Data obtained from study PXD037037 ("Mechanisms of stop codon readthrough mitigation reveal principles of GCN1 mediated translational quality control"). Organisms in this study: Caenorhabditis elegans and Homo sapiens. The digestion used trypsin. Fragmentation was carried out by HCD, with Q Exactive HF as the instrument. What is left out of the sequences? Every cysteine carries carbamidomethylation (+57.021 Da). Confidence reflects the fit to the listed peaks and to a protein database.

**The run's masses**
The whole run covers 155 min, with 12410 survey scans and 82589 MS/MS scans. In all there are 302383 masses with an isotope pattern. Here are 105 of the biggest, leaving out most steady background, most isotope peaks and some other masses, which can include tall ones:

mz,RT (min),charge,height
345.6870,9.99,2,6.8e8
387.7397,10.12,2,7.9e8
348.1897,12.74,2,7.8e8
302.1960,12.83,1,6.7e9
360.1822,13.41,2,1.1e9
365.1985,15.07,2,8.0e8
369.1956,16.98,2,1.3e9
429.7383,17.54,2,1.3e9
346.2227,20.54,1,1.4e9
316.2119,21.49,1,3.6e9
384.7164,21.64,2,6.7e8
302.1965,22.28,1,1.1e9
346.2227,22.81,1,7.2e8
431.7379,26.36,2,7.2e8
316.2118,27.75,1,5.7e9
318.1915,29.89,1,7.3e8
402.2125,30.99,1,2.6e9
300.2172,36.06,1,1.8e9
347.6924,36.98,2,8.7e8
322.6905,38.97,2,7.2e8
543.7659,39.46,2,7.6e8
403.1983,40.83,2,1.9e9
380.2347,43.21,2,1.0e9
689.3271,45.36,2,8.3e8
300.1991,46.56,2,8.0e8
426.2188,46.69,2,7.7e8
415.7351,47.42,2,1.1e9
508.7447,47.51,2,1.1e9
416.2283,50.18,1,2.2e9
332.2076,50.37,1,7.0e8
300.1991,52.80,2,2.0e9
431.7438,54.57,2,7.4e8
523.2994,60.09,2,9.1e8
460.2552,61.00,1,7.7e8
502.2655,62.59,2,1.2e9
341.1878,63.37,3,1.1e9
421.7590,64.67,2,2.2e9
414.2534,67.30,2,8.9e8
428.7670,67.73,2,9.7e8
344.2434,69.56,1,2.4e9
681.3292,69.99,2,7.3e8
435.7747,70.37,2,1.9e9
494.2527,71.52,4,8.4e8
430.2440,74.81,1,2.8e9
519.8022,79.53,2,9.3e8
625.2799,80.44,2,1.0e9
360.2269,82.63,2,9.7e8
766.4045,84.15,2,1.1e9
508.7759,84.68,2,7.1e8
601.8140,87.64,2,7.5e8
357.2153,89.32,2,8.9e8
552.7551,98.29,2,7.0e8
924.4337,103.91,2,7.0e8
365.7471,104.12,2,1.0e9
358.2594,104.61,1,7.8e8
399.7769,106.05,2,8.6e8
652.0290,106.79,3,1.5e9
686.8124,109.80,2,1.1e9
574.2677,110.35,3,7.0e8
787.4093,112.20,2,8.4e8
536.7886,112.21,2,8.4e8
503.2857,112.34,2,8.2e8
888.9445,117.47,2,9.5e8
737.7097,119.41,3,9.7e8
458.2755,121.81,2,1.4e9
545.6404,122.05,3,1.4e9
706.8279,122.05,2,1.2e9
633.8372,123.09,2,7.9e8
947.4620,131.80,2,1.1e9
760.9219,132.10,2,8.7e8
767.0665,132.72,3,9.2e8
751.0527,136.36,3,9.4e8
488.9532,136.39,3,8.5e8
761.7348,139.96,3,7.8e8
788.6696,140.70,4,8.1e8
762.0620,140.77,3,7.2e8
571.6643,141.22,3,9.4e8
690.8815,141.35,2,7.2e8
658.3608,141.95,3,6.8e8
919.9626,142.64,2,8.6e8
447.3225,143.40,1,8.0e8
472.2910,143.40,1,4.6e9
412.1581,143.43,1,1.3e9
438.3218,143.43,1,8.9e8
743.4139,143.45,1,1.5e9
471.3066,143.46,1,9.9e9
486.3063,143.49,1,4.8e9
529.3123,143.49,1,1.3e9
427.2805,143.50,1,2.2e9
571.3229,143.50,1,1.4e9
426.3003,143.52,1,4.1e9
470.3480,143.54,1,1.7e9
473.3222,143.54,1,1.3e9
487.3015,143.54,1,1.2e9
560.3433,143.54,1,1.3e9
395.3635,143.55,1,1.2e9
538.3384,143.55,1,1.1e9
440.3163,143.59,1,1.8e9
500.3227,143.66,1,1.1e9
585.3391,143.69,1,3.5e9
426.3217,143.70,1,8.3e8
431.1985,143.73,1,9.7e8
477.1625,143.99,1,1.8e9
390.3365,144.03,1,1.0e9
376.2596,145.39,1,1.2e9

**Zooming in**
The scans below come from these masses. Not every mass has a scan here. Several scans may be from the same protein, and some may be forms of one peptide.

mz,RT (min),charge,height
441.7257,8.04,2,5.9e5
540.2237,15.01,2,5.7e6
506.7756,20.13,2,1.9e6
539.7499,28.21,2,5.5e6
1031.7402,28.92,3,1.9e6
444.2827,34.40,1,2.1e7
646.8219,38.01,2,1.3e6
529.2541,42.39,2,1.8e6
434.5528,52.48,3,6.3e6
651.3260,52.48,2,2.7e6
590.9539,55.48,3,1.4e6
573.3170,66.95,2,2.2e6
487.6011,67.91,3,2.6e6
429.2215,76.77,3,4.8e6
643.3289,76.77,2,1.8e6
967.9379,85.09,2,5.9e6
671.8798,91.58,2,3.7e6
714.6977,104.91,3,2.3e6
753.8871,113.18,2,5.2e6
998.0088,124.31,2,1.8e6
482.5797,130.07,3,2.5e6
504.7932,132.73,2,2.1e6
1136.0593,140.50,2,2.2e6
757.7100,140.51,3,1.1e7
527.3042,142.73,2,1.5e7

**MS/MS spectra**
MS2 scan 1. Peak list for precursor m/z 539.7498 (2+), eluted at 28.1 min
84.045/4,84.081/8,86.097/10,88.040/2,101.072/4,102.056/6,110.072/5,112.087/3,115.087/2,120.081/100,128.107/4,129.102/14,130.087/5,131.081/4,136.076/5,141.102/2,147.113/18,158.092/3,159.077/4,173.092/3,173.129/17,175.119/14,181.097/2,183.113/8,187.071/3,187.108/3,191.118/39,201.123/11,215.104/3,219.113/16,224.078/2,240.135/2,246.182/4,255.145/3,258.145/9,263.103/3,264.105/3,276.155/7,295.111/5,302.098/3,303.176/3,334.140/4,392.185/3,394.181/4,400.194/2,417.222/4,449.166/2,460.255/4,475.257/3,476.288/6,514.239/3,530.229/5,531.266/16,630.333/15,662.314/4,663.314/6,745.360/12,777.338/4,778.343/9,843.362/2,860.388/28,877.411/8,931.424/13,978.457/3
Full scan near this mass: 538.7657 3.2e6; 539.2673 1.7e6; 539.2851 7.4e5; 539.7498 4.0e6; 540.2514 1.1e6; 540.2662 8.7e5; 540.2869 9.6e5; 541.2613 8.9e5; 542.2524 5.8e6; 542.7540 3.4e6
Fragment annotation: 175.119: y1 +R, 303.176: y2 +Q, 417.222: y3 +N, 531.266: y4 +N, 630.333: y5 +V, 745.360: y6 +D, 860.388: y7 +D, 931.424: y8 +A, 219.113: b2 +FA, 334.140: b3 +D, 449.166: b4 +D, 158.092: y1-NH3, 400.194: y3-NH3, 514.239: y4-NH3, 843.362: y7-NH3, 530.229: b5-H2O, 191.118: a2, 159.077: int. AD-CO, 187.071: int. AD, 187.108: int. DV-CO, 215.104: int. DV, 302.098: int. ADD, 84.045: immonium Q-NH3, 88.040: immonium D, 101.072: immonium Q, 112.087: immonium R-NH3, 120.081: immonium F
Putative IDs:
* FADDVNNQR (0.99)

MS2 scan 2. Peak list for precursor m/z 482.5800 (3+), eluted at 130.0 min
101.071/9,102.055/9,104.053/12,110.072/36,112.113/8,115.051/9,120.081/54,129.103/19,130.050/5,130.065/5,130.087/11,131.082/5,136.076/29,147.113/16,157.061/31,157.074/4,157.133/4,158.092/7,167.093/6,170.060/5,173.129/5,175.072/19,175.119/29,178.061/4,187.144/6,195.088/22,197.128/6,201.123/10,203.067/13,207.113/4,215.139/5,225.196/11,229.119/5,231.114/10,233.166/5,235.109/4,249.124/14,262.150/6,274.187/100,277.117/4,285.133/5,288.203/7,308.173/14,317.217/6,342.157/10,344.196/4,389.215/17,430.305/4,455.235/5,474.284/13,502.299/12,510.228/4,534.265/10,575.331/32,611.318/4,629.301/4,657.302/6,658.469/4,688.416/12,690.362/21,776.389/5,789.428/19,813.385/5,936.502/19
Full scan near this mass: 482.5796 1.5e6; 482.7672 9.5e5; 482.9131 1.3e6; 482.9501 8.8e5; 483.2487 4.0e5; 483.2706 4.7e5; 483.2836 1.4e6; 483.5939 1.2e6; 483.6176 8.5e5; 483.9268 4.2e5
Fragment annotation: 175.119: y1 +R, 274.187: y2 +V, 389.215: y3 +D, 502.299: y4 +L, 690.362: y6 +GM, 789.428: y7 +V, 936.502: y8 +F, 203.067: b2 +SD, 510.228: b5 +IGH, 657.302: b6 +F, 813.385: b8 +VG, 158.092: y1-NH3, 308.173: y5-H2O²⁺, 175.072: a2, 629.301: a6, 167.093: int. GH-CO, 195.088: int. GH, 201.123: int. DI-CO, 229.119: int. DI, 285.133: int. HF, 342.157: int. GHF, 104.053: immonium M, 110.072: immonium H, 120.081: immonium F
Putative IDs:
* SDIGHFVGMLDVR (0.99)

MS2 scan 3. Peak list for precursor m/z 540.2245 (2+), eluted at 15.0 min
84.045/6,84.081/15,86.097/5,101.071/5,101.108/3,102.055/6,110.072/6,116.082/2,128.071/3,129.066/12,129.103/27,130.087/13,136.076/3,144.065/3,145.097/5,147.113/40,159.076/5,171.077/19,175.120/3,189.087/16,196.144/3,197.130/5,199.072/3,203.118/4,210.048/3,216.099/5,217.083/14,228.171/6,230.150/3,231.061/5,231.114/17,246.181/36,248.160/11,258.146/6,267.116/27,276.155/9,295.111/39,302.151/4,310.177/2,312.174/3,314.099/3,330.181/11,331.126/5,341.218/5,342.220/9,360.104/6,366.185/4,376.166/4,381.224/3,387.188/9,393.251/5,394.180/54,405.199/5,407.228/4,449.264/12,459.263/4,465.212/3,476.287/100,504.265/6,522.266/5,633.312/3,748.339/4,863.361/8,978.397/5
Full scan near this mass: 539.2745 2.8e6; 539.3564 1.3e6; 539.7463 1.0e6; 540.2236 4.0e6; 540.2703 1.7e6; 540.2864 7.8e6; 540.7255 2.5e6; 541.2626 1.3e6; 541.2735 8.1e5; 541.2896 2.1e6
Fragment annotation: 147.113: y1 +K, 276.155: y2 +E, 405.199: y3 +E, 504.265: y4 +V, 633.312: y5 +E, 748.339: y6 +D, 863.361: y7 +D, 978.397: y8 +D, 217.083: b2 +TD, 129.103: y1-H2O, 130.087: y1-NH3, 258.146: y2-H2O, 387.188: y3-H2O, 199.072: b2-H2O, 314.099: b3-H2O, 189.087: a2, 360.104: int. DDE, 84.045: immonium E-H2O, 84.081: immonium K-NH3, 101.108: immonium K, 102.055: immonium E
Putative IDs:
* TDDDEVEEK (0.99)

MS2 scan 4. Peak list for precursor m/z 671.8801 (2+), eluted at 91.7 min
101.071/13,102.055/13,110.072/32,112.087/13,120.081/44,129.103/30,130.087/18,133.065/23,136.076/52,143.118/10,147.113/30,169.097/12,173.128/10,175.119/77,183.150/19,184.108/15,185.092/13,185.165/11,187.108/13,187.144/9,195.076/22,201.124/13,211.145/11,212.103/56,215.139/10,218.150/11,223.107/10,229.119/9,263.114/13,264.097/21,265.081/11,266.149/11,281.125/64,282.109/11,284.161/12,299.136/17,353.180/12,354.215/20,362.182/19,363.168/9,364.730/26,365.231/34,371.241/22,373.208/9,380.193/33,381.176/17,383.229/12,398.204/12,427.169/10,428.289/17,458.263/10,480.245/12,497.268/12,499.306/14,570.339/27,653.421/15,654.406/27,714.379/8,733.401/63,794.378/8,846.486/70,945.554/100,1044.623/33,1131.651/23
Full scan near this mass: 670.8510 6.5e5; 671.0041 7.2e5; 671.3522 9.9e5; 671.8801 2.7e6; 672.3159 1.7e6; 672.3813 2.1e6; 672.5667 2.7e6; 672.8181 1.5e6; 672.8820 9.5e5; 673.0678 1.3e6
Fragment annotation: 175.119: y1 +R, 371.241: y3 +PV, 570.339: y5 +AQ, 733.401: y6 +Y, 846.486: y7 +I, 945.554: y8 +V, 1044.623: y9 +V, 1131.651: y10 +S, 212.103: b2 +NP, 299.136: b3 +S, 398.204: b4 +V, 497.268: b5 +V, 354.215: y3-NH3, 195.076: b2-NH3, 281.125: b3-H2O, 282.109: b3-NH3, 380.193: b4-H2O, 381.176: b4-NH3, 480.245: b5-NH3, 184.108: a2, 169.097: int. SV-H2O, 185.092: int. PS, 187.108: int. SV, 266.149: int. PSV-H2O, 284.161: int. PSV, 363.168: int. YAQ, 383.229: int. PSVV, 101.071: immonium Q, 112.087: immonium R-NH3, 136.076: immonium Y
Putative IDs:
* NPSVVIYAQPVR (0.99)

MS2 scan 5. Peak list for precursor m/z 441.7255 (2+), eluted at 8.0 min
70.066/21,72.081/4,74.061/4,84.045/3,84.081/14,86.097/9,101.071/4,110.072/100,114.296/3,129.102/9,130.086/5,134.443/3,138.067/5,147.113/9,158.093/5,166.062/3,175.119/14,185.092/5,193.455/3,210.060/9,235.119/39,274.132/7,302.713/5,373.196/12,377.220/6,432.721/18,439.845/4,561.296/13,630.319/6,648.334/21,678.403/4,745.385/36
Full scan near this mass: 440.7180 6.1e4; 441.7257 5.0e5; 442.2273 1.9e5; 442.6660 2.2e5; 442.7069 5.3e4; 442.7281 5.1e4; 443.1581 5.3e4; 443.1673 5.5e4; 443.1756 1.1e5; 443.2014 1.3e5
Fragment annotation: 175.119: y1 +R, 561.296: y5, 648.334: y6 +S, 745.385: y7 +P, 373.196: y7²⁺, 235.119: b2 +HP, 158.093: y1-NH3, 630.319: y6-H2O, 432.721: prec-H2O²⁺, 185.092: int. PS, 70.066: immonium P, 72.081: immonium V, 74.061: immonium T, 84.045: immonium E-H2O, 110.072: immonium H
Putative IDs:
* HPSGEVTR (0.75)

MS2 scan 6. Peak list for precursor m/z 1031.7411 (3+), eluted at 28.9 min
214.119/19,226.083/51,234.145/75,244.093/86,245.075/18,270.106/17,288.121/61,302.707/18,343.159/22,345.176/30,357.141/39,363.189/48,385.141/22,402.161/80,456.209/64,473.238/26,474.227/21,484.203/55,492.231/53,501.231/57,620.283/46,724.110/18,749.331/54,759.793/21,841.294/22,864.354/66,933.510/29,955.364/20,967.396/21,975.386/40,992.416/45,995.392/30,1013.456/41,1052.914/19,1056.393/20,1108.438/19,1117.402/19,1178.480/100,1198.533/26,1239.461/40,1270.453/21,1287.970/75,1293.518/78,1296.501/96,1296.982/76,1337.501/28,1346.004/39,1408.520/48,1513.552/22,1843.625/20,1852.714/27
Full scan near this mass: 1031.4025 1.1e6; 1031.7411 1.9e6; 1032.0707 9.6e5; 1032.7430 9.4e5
Fragment annotation: 234.145: y2 +SK, 363.189: y3 +E, 492.231: y4 +E, 620.283: y5 +Q, 749.331: y6 +E, 864.354: y7 +D, 992.416: y8 +Q, 1178.480: y10 +GE, 1293.518: y11 +D, 1408.520: y12 +D, 1852.714: y16, 995.392: y17²⁺ +H, 1052.914: y18²⁺ +D, 1239.461: y21²⁺ +DEE, 1296.501: y22²⁺ +N, 1346.004: y23²⁺ +V, 288.121: b3 +SAE, 402.161: b4 +N, 501.231: b5 +V, 345.176: y3-H2O, 474.227: y4-H2O, 975.386: y8-NH3, 759.793: y13-H2O²⁺, 1108.438: y19-H2O²⁺, 1287.970: y22-NH3²⁺, 1337.501: y23-NH3²⁺, 270.106: b3-H2O, 385.141: b4-NH3, 484.203: b5-NH3, 473.238: a5, 214.119: int. NV, 226.083: int. EN-H2O, 244.093: int. EN, 245.075: int. DE, 343.159: int. ENV
Putative IDs:
* SAENVNDEEDHTSQQDDGEQDEQEESK selected as M+1 (0.98)

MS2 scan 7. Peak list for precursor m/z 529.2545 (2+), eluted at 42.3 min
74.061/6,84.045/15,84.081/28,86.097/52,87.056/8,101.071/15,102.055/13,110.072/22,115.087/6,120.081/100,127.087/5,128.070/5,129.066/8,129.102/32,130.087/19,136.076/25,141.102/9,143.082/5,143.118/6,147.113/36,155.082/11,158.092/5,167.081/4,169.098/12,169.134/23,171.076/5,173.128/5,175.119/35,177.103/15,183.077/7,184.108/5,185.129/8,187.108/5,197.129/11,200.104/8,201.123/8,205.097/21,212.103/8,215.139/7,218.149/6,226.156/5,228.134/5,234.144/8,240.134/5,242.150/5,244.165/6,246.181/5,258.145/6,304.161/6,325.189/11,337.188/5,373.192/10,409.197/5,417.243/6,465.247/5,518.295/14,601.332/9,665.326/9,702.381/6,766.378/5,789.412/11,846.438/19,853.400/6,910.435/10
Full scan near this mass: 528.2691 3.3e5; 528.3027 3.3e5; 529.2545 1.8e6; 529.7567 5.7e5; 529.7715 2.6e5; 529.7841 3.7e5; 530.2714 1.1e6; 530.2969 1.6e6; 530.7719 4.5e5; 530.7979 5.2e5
Fragment annotation: 175.119: y1 +R, 304.161: y2 +E, 417.243: y3 +I, 518.295: y4 +T, 665.326: y5 +M[Oxidation], 766.378: y6 +T, 853.400: y7 +S, 910.435: y8 +G, 205.097: b2 +FG, 158.092: y1-NH3, 601.332: y5-CH4SO, 702.381: y6-CH4SO, 789.412: y7-CH4SO, 177.103: a2, 74.061: immonium T, 84.045: immonium E-H2O, 86.097: immonium L/I, 102.055: immonium E, 120.081: immonium F
Putative IDs:
* FGSTM[Oxidation]TIER (0.99)

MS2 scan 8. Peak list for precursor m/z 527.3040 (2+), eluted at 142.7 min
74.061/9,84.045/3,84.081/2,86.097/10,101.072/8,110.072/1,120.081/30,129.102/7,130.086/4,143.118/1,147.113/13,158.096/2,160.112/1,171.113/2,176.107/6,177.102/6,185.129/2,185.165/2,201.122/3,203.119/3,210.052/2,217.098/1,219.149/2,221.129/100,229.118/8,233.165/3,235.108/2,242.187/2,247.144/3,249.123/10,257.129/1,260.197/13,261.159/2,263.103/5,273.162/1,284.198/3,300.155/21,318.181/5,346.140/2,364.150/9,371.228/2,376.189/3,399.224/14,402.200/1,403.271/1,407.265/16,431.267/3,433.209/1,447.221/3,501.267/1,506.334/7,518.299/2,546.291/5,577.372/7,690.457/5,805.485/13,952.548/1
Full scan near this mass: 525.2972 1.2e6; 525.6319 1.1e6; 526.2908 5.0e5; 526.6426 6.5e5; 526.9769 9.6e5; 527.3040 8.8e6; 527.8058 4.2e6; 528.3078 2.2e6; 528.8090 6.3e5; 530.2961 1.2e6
Fragment annotation: 147.113: y1 +K, 260.197: y2 +L, 407.265: y3 +F, 506.334: y4 +V, 577.372: y5 +A, 690.457: y6 +L, 805.485: y7 +D, 952.548: y8 +F, 249.123: b2 +TF, 364.150: b3 +D, 129.102: y1-H2O, 130.086: y1-NH3, 242.187: y2-H2O, 346.140: b3-H2O, 74.061: a1, 221.129: a2, 518.299: prec-H2O²⁺, 143.118: int. AV-CO, 171.113: int. AV, 185.129: int. LA, 201.122: int. DL-CO, 219.149: int. VF-CO, 229.118: int. DL, 233.165: int. FL-CO, 235.108: int. FD-CO, 247.144: int. VF, 261.159: int. FL, 263.103: int. FD, 284.198: int. LAV, 300.155: int. DLA, 318.181: int. AVF, 376.189: int. FDL, 399.224: int. DLAV, 431.267: int. LAVF, 447.221: int. FDLA, 84.081: immonium K-NH3, 86.097: immonium L/I, 120.081: immonium F
Putative IDs:
* TFDLAVFLK (0.99)

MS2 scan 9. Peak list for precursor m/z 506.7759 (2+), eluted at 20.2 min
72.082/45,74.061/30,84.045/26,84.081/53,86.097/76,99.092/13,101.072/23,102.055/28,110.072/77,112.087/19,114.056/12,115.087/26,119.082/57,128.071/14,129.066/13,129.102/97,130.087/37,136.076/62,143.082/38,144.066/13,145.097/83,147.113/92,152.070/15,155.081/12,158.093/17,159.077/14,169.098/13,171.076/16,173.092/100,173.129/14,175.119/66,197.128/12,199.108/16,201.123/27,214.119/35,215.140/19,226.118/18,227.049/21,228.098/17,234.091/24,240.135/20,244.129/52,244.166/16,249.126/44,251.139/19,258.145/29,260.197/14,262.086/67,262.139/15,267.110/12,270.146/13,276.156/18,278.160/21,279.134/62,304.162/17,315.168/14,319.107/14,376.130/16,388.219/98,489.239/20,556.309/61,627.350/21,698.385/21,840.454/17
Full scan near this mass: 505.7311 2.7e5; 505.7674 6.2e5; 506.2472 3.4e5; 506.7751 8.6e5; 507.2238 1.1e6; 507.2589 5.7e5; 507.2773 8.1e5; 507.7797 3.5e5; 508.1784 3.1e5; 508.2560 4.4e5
Fragment annotation: 244.129: y2 +QP, 315.168: y3 +A, 840.454: y9, 173.092: b2 +TA, 698.385: b8, 226.118: y2-H2O, 155.081: b2-H2O, 74.061: a1, 145.097: a2, 84.045: immonium Q-NH3, 86.097: immonium L/I, 101.072: immonium Q
Putative IDs:
* TALLGANGAQP (0.35)

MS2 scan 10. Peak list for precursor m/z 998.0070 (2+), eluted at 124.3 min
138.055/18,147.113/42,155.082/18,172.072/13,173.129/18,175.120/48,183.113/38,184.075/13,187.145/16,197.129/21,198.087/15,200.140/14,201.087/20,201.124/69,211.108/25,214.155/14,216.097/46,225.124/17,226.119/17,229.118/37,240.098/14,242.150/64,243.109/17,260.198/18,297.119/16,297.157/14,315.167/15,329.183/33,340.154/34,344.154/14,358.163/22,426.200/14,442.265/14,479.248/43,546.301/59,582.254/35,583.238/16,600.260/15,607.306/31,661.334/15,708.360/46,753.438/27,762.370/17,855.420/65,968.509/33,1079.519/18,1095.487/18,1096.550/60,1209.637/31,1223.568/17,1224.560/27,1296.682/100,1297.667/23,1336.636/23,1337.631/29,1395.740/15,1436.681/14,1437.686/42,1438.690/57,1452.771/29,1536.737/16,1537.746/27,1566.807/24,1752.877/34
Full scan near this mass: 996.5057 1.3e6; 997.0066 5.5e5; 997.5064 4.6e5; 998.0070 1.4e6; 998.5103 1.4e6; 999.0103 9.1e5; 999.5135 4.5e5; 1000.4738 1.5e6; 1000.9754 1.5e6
Fragment annotation: 147.113: y1 +K, 479.248: y5, 607.306: y6 +Q, 708.360: y7 +T, 855.420: y8 +F, 968.509: y9 +I, 1096.550: y10 +Q, 1209.637: y11 +I, 1296.682: y12 +S, 1395.740: y13 +V, 1452.771: y14 +G, 1566.807: y15 +N, 229.118: b2 +EV, 358.163: b3 +E, 600.260: b6 +ANG, 1079.519: y10-NH3, 211.108: b2-H2O, 340.154: b3-H2O, 582.254: b6-H2O, 583.238: b6-NH3, 201.124: a2, 172.072: int. NG, 201.087: int. EA, 214.155: int. IQ-CO, 242.150: int. IQ, 243.109: int. ANG, 329.183: int. SIQ, 442.265: int. SIQI
Putative IDs:
* EVEANGVSIQIFTQGSSTK (0.99)

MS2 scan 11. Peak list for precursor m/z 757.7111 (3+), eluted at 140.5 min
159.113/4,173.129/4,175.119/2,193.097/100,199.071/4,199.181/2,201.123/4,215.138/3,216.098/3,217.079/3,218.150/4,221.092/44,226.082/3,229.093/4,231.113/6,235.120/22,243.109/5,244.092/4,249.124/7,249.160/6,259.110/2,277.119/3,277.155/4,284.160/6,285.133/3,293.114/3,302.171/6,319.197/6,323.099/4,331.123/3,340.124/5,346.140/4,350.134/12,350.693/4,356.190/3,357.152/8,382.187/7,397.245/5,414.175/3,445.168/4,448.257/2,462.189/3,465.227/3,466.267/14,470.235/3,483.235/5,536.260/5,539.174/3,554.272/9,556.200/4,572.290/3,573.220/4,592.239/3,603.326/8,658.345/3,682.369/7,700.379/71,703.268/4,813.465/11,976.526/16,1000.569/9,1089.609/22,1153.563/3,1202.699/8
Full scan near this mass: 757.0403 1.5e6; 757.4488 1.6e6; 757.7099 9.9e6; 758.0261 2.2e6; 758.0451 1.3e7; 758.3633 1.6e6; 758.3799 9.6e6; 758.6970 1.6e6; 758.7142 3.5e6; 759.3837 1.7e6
Fragment annotation: 218.150: y2 +AK, 319.197: y3 +T, 466.267: y4 +F, 603.326: y5 +H, 700.379: y6 +P, 350.693: y6²⁺, 813.465: y7 +I, 976.526: y8 +Y, 1089.609: y9 +L, 1202.699: y10 +I, 221.092: b2 +GY, 350.134: b3 +E, 201.123: y2-NH3, 448.257: y4-H2O, 682.369: y6-H2O, 193.097: a2, 216.098: int. EN-CO, 226.082: int. EN-H2O, 229.093: int. NN, 231.113: int. FT-H2O, 235.120: int. PH, 243.109: int. NQ, 244.092: int. EN, 249.124: int. FT, 249.160: int. LY-CO, 259.110: int. EF-H2O, 277.119: int. EF, 277.155: int. LY, 285.133: int. HF, 293.114: int. YE, 331.123: int. SEN, 356.190: int. NQI, 357.152: int. NNQ, 382.187: int. PHF, 445.168: int. SENN, 470.235: int. NNQI, 483.235: int. PHFT, 554.272: int. PHFTA
Putative IDs:
* GYEFSENNQILYIPHFTAK (0.99)

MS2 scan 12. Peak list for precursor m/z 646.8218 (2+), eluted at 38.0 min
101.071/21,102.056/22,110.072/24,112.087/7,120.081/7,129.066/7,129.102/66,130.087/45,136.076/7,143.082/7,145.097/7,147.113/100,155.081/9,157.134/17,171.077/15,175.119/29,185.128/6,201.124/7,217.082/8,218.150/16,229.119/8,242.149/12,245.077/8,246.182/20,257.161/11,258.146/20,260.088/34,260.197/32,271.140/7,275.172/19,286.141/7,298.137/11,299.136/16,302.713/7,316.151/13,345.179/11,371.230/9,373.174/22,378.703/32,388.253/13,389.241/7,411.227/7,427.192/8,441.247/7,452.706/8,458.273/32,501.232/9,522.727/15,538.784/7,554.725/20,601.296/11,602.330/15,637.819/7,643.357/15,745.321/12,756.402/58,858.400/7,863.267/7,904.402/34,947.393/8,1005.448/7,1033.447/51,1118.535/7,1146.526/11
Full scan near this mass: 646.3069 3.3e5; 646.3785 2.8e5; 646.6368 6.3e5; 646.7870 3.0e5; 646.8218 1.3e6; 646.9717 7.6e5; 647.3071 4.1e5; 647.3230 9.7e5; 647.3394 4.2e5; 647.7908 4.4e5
Fragment annotation: 147.113: y1 +K, 260.197: y2 +L, 389.241: y3 +E, 538.784: y9²⁺, 217.082: b2 +TD, 601.296: b5 +RID, 904.402: b8 +STD, 452.706: b8²⁺, 1033.447: b9 +E, 1146.526: b10 +L, 129.102: y1-H2O, 130.087: y1-NH3, 371.230: y3-H2O, 1005.448: a9, 1118.535: a10, 637.819: prec-H2O²⁺, 316.151: int. IDS, 102.056: immonium E, 112.087: immonium R-NH3
Putative IDs:
* TDRIDSTDELK (0.99)

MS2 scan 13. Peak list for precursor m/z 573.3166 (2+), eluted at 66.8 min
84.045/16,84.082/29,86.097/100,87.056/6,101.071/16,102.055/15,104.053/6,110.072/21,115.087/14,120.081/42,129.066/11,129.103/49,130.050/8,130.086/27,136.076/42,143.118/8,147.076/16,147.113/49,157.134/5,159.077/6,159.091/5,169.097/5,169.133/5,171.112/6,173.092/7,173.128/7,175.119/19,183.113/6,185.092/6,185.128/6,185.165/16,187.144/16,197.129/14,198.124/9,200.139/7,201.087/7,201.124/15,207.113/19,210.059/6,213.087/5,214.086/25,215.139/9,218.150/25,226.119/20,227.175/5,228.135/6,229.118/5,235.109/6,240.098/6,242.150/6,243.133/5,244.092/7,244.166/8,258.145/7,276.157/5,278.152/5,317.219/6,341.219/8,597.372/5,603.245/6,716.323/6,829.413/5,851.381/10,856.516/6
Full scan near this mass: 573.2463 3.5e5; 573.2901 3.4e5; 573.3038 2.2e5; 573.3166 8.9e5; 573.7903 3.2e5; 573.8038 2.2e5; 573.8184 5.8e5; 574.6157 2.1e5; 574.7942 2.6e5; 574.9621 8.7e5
Fragment annotation: 147.113: y1 +K, 218.150: y2 +A, 317.219: y3 +V, 226.119: b2 +PQ, 603.245: b5 +TM[Oxidation]E, 716.323: b6 +L, 829.413: b7 +L, 129.103: y1-H2O, 130.086: y1-NH3, 200.139: y2-H2O, 201.124: y2-NH3, 856.516: y8-CH4SO, 198.124: a2, 84.045: immonium E-H2O, 84.082: immonium K-NH3, 86.097: immonium L/I, 101.071: immonium Q, 102.055: immonium E, 104.053: immonium M
Putative IDs:
* PQTM[Oxidation]ELLVAK (0.99)

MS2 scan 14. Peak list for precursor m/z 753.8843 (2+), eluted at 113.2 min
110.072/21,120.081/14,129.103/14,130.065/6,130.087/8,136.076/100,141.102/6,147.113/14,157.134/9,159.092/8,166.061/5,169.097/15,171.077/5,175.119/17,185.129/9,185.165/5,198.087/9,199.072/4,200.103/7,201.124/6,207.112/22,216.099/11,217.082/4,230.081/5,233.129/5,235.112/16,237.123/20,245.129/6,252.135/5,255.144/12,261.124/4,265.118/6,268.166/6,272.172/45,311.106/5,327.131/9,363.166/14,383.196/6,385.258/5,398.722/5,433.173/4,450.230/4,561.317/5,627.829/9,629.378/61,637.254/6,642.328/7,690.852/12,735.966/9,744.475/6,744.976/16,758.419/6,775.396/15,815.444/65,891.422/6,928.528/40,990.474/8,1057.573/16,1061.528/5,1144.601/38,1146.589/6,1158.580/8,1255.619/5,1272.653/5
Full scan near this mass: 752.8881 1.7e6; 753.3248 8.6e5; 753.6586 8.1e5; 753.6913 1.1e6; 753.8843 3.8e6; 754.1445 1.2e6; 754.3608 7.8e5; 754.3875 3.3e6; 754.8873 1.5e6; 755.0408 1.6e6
Fragment annotation: 175.119: y1 +R, 272.172: y2 +P, 385.258: y3 +I, 629.378: y5 +PF, 758.419: y6 +E, 815.444: y7 +G, 928.528: y8 +I, 1057.573: y9 +E, 1144.601: y10 +S, 1272.653: y11 +Q, 235.112: b2 +YA, 363.166: b3 +Q, 255.144: y2-NH3, 1255.619: y11-NH3, 627.829: y11-H2O²⁺, 433.173: b4-NH3, 207.112: a2, 198.087: int. QS-H2O, 199.072: int. SE-H2O, 200.103: int. AQ, 216.099: int. QS, 217.082: int. SE, 245.129: int. PF, 120.081: immonium F, 136.076: immonium Y
Putative IDs:
* YAQSEIGEPFIPR (0.99)

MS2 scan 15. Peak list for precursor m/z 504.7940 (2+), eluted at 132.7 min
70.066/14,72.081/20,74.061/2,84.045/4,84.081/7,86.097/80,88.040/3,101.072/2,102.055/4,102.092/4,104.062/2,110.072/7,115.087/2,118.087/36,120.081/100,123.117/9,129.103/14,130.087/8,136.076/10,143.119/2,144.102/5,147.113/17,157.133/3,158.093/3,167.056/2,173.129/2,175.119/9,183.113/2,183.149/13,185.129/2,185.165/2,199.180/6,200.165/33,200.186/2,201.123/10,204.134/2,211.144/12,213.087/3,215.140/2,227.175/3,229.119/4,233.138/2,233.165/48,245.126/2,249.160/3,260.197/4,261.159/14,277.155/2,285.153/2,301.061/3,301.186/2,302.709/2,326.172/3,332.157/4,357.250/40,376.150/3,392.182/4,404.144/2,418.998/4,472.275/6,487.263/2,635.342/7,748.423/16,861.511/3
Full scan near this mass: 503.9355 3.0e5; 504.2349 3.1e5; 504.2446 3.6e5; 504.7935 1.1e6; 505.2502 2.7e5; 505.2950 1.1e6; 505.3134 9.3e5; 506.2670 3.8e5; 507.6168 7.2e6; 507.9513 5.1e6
Fragment annotation: 147.113: y1 +K, 260.197: y2 +I, 357.250: y3 +P, 472.275: y4 +D, 635.342: y5 +Y, 748.423: y6 +L, 861.511: y7 +L, 261.159: b2 +FL, 129.103: y1-H2O, 130.087: y1-NH3, 233.165: a2, 183.149: int. PI-CO, 199.180: int. LL-CO, 211.144: int. PI, 213.087: int. DP, 227.175: int. LL, 249.160: int. LY-CO, 277.155: int. LY, 326.172: int. DPI, 376.150: int. YDP, 392.182: int. LYD, 70.066: immonium P, 84.081: immonium K-NH3, 86.097: immonium L/I, 88.040: immonium D, 120.081: immonium F, 136.076: immonium Y, 200.186: int. LL-CO iso1
Putative IDs:
* FLLYDPIK (0.99)

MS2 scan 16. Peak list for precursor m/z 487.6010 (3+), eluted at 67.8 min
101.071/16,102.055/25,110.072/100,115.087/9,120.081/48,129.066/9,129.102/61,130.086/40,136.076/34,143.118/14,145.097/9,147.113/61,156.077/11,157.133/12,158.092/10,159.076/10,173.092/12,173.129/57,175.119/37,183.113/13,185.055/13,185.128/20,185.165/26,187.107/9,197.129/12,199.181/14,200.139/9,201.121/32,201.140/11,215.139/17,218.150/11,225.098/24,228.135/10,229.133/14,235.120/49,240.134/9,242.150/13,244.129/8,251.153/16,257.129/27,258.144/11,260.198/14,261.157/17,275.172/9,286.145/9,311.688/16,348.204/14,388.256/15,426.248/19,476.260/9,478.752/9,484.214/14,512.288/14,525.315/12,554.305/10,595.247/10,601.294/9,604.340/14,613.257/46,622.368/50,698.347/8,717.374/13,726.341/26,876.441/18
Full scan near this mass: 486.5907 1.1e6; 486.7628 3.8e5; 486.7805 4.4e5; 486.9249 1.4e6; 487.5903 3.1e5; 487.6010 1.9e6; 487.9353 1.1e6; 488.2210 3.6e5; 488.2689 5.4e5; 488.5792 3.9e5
Fragment annotation: 147.113: y1 +K, 275.172: y2 +Q, 388.256: y3 +L, 525.315: y4 +H, 622.368: y5 +P, 311.688: y5²⁺, 225.098: b2 +HS, 484.214: b5 +STA, 613.257: b6 +E, 726.341: b7 +L, 129.102: y1-H2O, 130.086: y1-NH3, 258.144: y2-NH3, 595.247: b6-H2O, 698.347: a7, 348.204: int. LPH, 476.260: int. PHLQ, 101.071: immonium Q, 102.055: immonium E, 110.072: immonium H
Putative IDs:
* HSSTAELLPHLQK (0.99)

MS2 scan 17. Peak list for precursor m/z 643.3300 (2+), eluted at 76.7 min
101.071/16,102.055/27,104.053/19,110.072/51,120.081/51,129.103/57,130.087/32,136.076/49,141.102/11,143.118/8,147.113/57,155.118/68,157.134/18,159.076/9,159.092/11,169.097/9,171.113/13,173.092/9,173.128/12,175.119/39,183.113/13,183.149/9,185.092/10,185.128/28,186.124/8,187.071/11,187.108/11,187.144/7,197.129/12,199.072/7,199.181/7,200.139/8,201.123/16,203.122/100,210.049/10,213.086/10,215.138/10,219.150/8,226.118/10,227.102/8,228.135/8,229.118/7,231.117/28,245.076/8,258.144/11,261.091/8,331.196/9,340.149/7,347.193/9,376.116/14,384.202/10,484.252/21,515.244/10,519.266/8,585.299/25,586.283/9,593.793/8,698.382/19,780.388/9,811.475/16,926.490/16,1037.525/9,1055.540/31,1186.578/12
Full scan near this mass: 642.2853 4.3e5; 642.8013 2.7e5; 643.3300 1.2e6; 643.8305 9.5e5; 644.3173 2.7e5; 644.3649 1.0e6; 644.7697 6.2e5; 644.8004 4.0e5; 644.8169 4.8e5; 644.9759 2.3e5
Fragment annotation: 147.113: y1 +K, 347.193: y3 +AE, 484.252: y4 +H, 585.299: y5 +T, 698.382: y6 +L, 811.475: y7 +L, 926.490: y8 +D, 1055.540: y9 +E, 1186.578: y10 +M, 593.793: y10²⁺, 231.117: b2 +VM, 129.103: y1-H2O, 130.087: y1-NH3, 258.144: y2-H2O, 1037.525: y9-H2O, 519.266: y9-H2O²⁺, 203.122: a2, 376.116: int. MED, 102.055: immonium E, 104.053: immonium M, 110.072: immonium H
Putative IDs:
* VMEDLLTHAEK (0.99)

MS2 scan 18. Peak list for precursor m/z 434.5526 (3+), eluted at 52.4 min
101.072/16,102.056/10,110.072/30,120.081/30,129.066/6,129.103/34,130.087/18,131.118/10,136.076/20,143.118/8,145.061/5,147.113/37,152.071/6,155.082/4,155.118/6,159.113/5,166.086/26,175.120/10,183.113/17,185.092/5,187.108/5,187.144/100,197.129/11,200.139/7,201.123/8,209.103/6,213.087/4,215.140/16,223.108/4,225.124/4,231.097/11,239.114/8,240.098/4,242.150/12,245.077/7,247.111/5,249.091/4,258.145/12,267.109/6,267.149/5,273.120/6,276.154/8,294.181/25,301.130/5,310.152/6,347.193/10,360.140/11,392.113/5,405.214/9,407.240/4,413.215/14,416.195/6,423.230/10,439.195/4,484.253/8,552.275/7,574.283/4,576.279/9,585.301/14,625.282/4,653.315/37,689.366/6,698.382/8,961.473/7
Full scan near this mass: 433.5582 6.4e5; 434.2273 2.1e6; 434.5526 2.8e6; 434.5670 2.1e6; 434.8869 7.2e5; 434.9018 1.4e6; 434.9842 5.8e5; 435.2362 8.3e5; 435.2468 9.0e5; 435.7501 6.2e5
Compared with scan 17, the neutral mass is about 15.99 Da heavier. Shared peaks include scan 17's y1, y3, y4, y5 and y6. Moved by the same mass: scan 17's b2 to 247.111.
Fragment annotation: 147.113: y1 +K, 276.154: y2 +E, 347.193: y3 +A, 484.253: y4 +H, 585.301: y5 +T, 698.382: y6 +L, 247.111: b2 +VM[Oxidation], 129.103: y1-H2O, 130.087: y1-NH3, 258.145: y2-H2O, 183.113: b2-CH4SO, 102.056: immonium E, 110.072: immonium H
Putative IDs:
* VM[Oxidation]EDLLTHAEK (0.99)

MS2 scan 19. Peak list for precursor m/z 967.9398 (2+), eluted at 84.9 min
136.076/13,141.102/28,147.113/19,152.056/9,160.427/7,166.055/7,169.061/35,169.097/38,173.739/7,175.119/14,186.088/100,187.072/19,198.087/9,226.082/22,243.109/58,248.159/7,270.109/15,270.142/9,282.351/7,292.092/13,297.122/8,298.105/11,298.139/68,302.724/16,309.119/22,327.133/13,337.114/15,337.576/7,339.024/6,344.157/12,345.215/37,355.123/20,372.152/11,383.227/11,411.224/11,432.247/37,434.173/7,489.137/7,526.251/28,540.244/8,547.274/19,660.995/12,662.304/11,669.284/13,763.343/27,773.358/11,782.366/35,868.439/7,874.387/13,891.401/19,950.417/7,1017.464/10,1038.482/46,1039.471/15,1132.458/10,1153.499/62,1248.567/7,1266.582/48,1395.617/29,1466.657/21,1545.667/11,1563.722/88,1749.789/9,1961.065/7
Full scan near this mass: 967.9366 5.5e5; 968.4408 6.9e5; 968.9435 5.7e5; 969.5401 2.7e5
Fragment annotation: 147.113: y1 +K, 248.159: y2 +T, 345.215: y3 +P, 432.247: y4 +S, 547.274: y5 +D, 662.304: y6 +D, 763.343: y7 +T, 891.401: y8 +Q, 1038.482: y9 +F, 1153.499: y10 +D, 1266.582: y11 +I, 1395.617: y12 +E, 1466.657: y13 +A, 1563.722: y14 +P, 1749.789: y16 +GE, 186.088: b2 +GQ, 243.109: b3 +G, 372.152: b4 +E, 540.244: b6 +PA, 669.284: b7 +E, 782.366: b8 +I, 874.387: y8-NH3, 1248.567: y11-H2O, 773.358: y14-H2O²⁺, 169.061: b2-NH3, 226.082: b3-NH3, 355.123: b4-NH3, 344.157: a4, 141.102: int. PA-CO, 169.097: int. PA, 187.072: int. GE, 298.139: int. EPA, 411.224: int. PAEI, 526.251: int. PAEID
Putative IDs:
* GQGEPAEIDFQTDDSPTK (0.99)

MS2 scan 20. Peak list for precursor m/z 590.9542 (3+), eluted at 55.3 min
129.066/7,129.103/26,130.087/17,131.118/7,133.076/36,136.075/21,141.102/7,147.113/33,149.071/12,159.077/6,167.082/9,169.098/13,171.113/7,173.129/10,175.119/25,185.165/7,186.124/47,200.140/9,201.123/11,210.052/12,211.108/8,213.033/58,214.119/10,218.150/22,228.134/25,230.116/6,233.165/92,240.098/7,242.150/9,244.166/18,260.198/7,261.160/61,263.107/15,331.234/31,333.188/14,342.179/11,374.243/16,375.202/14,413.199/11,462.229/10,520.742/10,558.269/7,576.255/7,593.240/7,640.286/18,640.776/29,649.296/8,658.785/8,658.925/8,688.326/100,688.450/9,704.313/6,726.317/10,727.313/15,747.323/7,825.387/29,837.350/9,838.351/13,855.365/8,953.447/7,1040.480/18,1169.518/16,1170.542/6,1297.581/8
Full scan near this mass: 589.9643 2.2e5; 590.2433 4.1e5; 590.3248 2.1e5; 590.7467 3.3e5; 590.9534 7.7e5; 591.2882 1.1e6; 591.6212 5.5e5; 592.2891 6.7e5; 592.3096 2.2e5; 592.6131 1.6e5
Fragment annotation: 175.119: y1 +R, 333.188: y3 +GT, 462.229: y4 +E, 688.326: y6 +PE, 825.387: y7 +H, 413.199: y7²⁺, 953.447: y8 +Q, 1040.480: y9 +S, 520.742: y9²⁺, 1169.518: y10 +E, 1297.581: y11 +Q, 649.296: y11²⁺, 261.160: b2 +FL, 375.202: b3 +N, 576.255: y10-H2O²⁺, 640.286: y11-H2O²⁺, 640.776: y11-NH3²⁺, 233.165: a2, 159.077: int. GT, 186.124: int. NV-CO, 200.140: int. LN-CO, 214.119: int. NV, 228.134: int. LN, 342.179: int. NVQ
Putative IDs:
* FLNVQESQHPEEGTR (0.99)

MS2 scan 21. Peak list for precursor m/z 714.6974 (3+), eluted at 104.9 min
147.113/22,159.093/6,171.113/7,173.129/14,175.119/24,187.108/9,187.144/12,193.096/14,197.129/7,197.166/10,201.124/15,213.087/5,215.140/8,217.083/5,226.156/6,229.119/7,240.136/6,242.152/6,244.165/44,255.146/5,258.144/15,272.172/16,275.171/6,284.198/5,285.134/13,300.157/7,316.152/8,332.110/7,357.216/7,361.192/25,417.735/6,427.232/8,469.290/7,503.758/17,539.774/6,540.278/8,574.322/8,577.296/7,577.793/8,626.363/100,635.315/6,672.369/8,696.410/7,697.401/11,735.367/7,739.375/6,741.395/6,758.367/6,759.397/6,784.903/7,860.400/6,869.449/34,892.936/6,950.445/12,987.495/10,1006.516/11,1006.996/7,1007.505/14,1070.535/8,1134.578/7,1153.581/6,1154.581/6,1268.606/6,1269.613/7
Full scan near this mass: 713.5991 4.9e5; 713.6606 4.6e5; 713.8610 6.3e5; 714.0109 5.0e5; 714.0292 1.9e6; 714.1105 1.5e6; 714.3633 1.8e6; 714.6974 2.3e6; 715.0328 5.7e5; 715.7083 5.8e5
Fragment annotation: 175.119: y1 +R, 272.172: y2 +P, 626.363: y6, 741.395: y7 +D, 869.449: y9 +GA, 1006.516: y10 +H, 503.758: y10²⁺, 1153.581: y11 +F, 577.296: y11²⁺, 1268.606: y12 +D, 357.216: b3 +KLD, 672.369: b6 +SEV, 759.397: b7 +S, 987.495: b9 +ID, 1134.578: b10 +F, 255.146: y2-NH3, 240.136: int. SLG-H2O, 258.144: int. SLG, 316.152: int. LDS, 332.110: int. DSE, 577.793: y11²⁺ iso1, 1154.581: y11 iso1, 1269.613: y12 iso1
Putative IDs:
* KLDSEVSIDFHGADPSLGPR selected as M+2 (0.99)

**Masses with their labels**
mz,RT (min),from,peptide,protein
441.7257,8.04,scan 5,HPSGEVTR (uncertain),"vang-1, if the peptide is right"
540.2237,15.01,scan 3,TDDDEVEEK,ncam-1
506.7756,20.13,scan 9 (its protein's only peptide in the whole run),TALLGANGAQP (only a guess),"STRA6, if the peptide is right (rests on one peptide)"
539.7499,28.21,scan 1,FADDVNNQR,ncam-1
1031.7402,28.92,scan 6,SAENVNDEEDHTSQQDDGEQDEQEESK selected as M+1,ncam-1
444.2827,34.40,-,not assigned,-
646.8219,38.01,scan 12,TDRIDSTDELK,metl-13
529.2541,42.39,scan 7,FGSTM[Oxidation]TIER,ncam-1
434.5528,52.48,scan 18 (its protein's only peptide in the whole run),VM[Oxidation]EDLLTHAEK,bcas-2 (rests on one peptide)
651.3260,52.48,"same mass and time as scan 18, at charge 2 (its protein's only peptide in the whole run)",VM[Oxidation]EDLLTHAEK,bcas-2 (rests on one peptide)
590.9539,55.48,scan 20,FLNVQESQHPEEGTR,ncam-1
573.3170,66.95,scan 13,PQTM[Oxidation]ELLVAK,ncam-1
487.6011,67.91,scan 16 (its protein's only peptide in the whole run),HSSTAELLPHLQK,kbp-1 (rests on one peptide)
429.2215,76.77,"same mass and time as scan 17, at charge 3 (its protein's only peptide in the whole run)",VMEDLLTHAEK,bcas-2 (rests on one peptide)
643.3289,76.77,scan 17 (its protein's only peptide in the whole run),VMEDLLTHAEK,bcas-2 (rests on one peptide)
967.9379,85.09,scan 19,GQGEPAEIDFQTDDSPTK,ncam-1
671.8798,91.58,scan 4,NPSVVIYAQPVR,mrpl-34
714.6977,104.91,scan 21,KLDSEVSIDFHGADPSLGPR selected as M+2,metl-13
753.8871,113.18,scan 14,YAQSEIGEPFIPR,vang-1
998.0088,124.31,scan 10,EVEANGVSIQIFTQGSSTK,ncam-1
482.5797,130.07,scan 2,SDIGHFVGMLDVR,metl-13
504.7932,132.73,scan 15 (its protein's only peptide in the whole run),FLLYDPIK,ncr-1 (rests on one peptide)
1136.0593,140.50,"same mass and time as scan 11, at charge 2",GYEFSENNQILYIPHFTAK,ncam-1
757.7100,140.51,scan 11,GYEFSENNQILYIPHFTAK,ncam-1
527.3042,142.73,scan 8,TFDLAVFLK,ncam-1

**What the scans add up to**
- Scans 1, 3, 6, 7, 8, 10, 11, 13, 19 and 20: 10 peptides of NCAM (Neural cell adhesion molecule) homolog (ncam-1, Q8MQ86). These scans cover residues 97-105, 149-163, 194-212, 325-333, 418-444, 449-457, 545-563, 634-643, 749-757 and 862-879 of its 955 residues.
- Scans 2, 12 and 21: 3 peptides of Methyltransferase domain-containing protein (metl-13, Q17539). These scans cover residues 224-234, 253-272 and 342-354 of its 656 residues.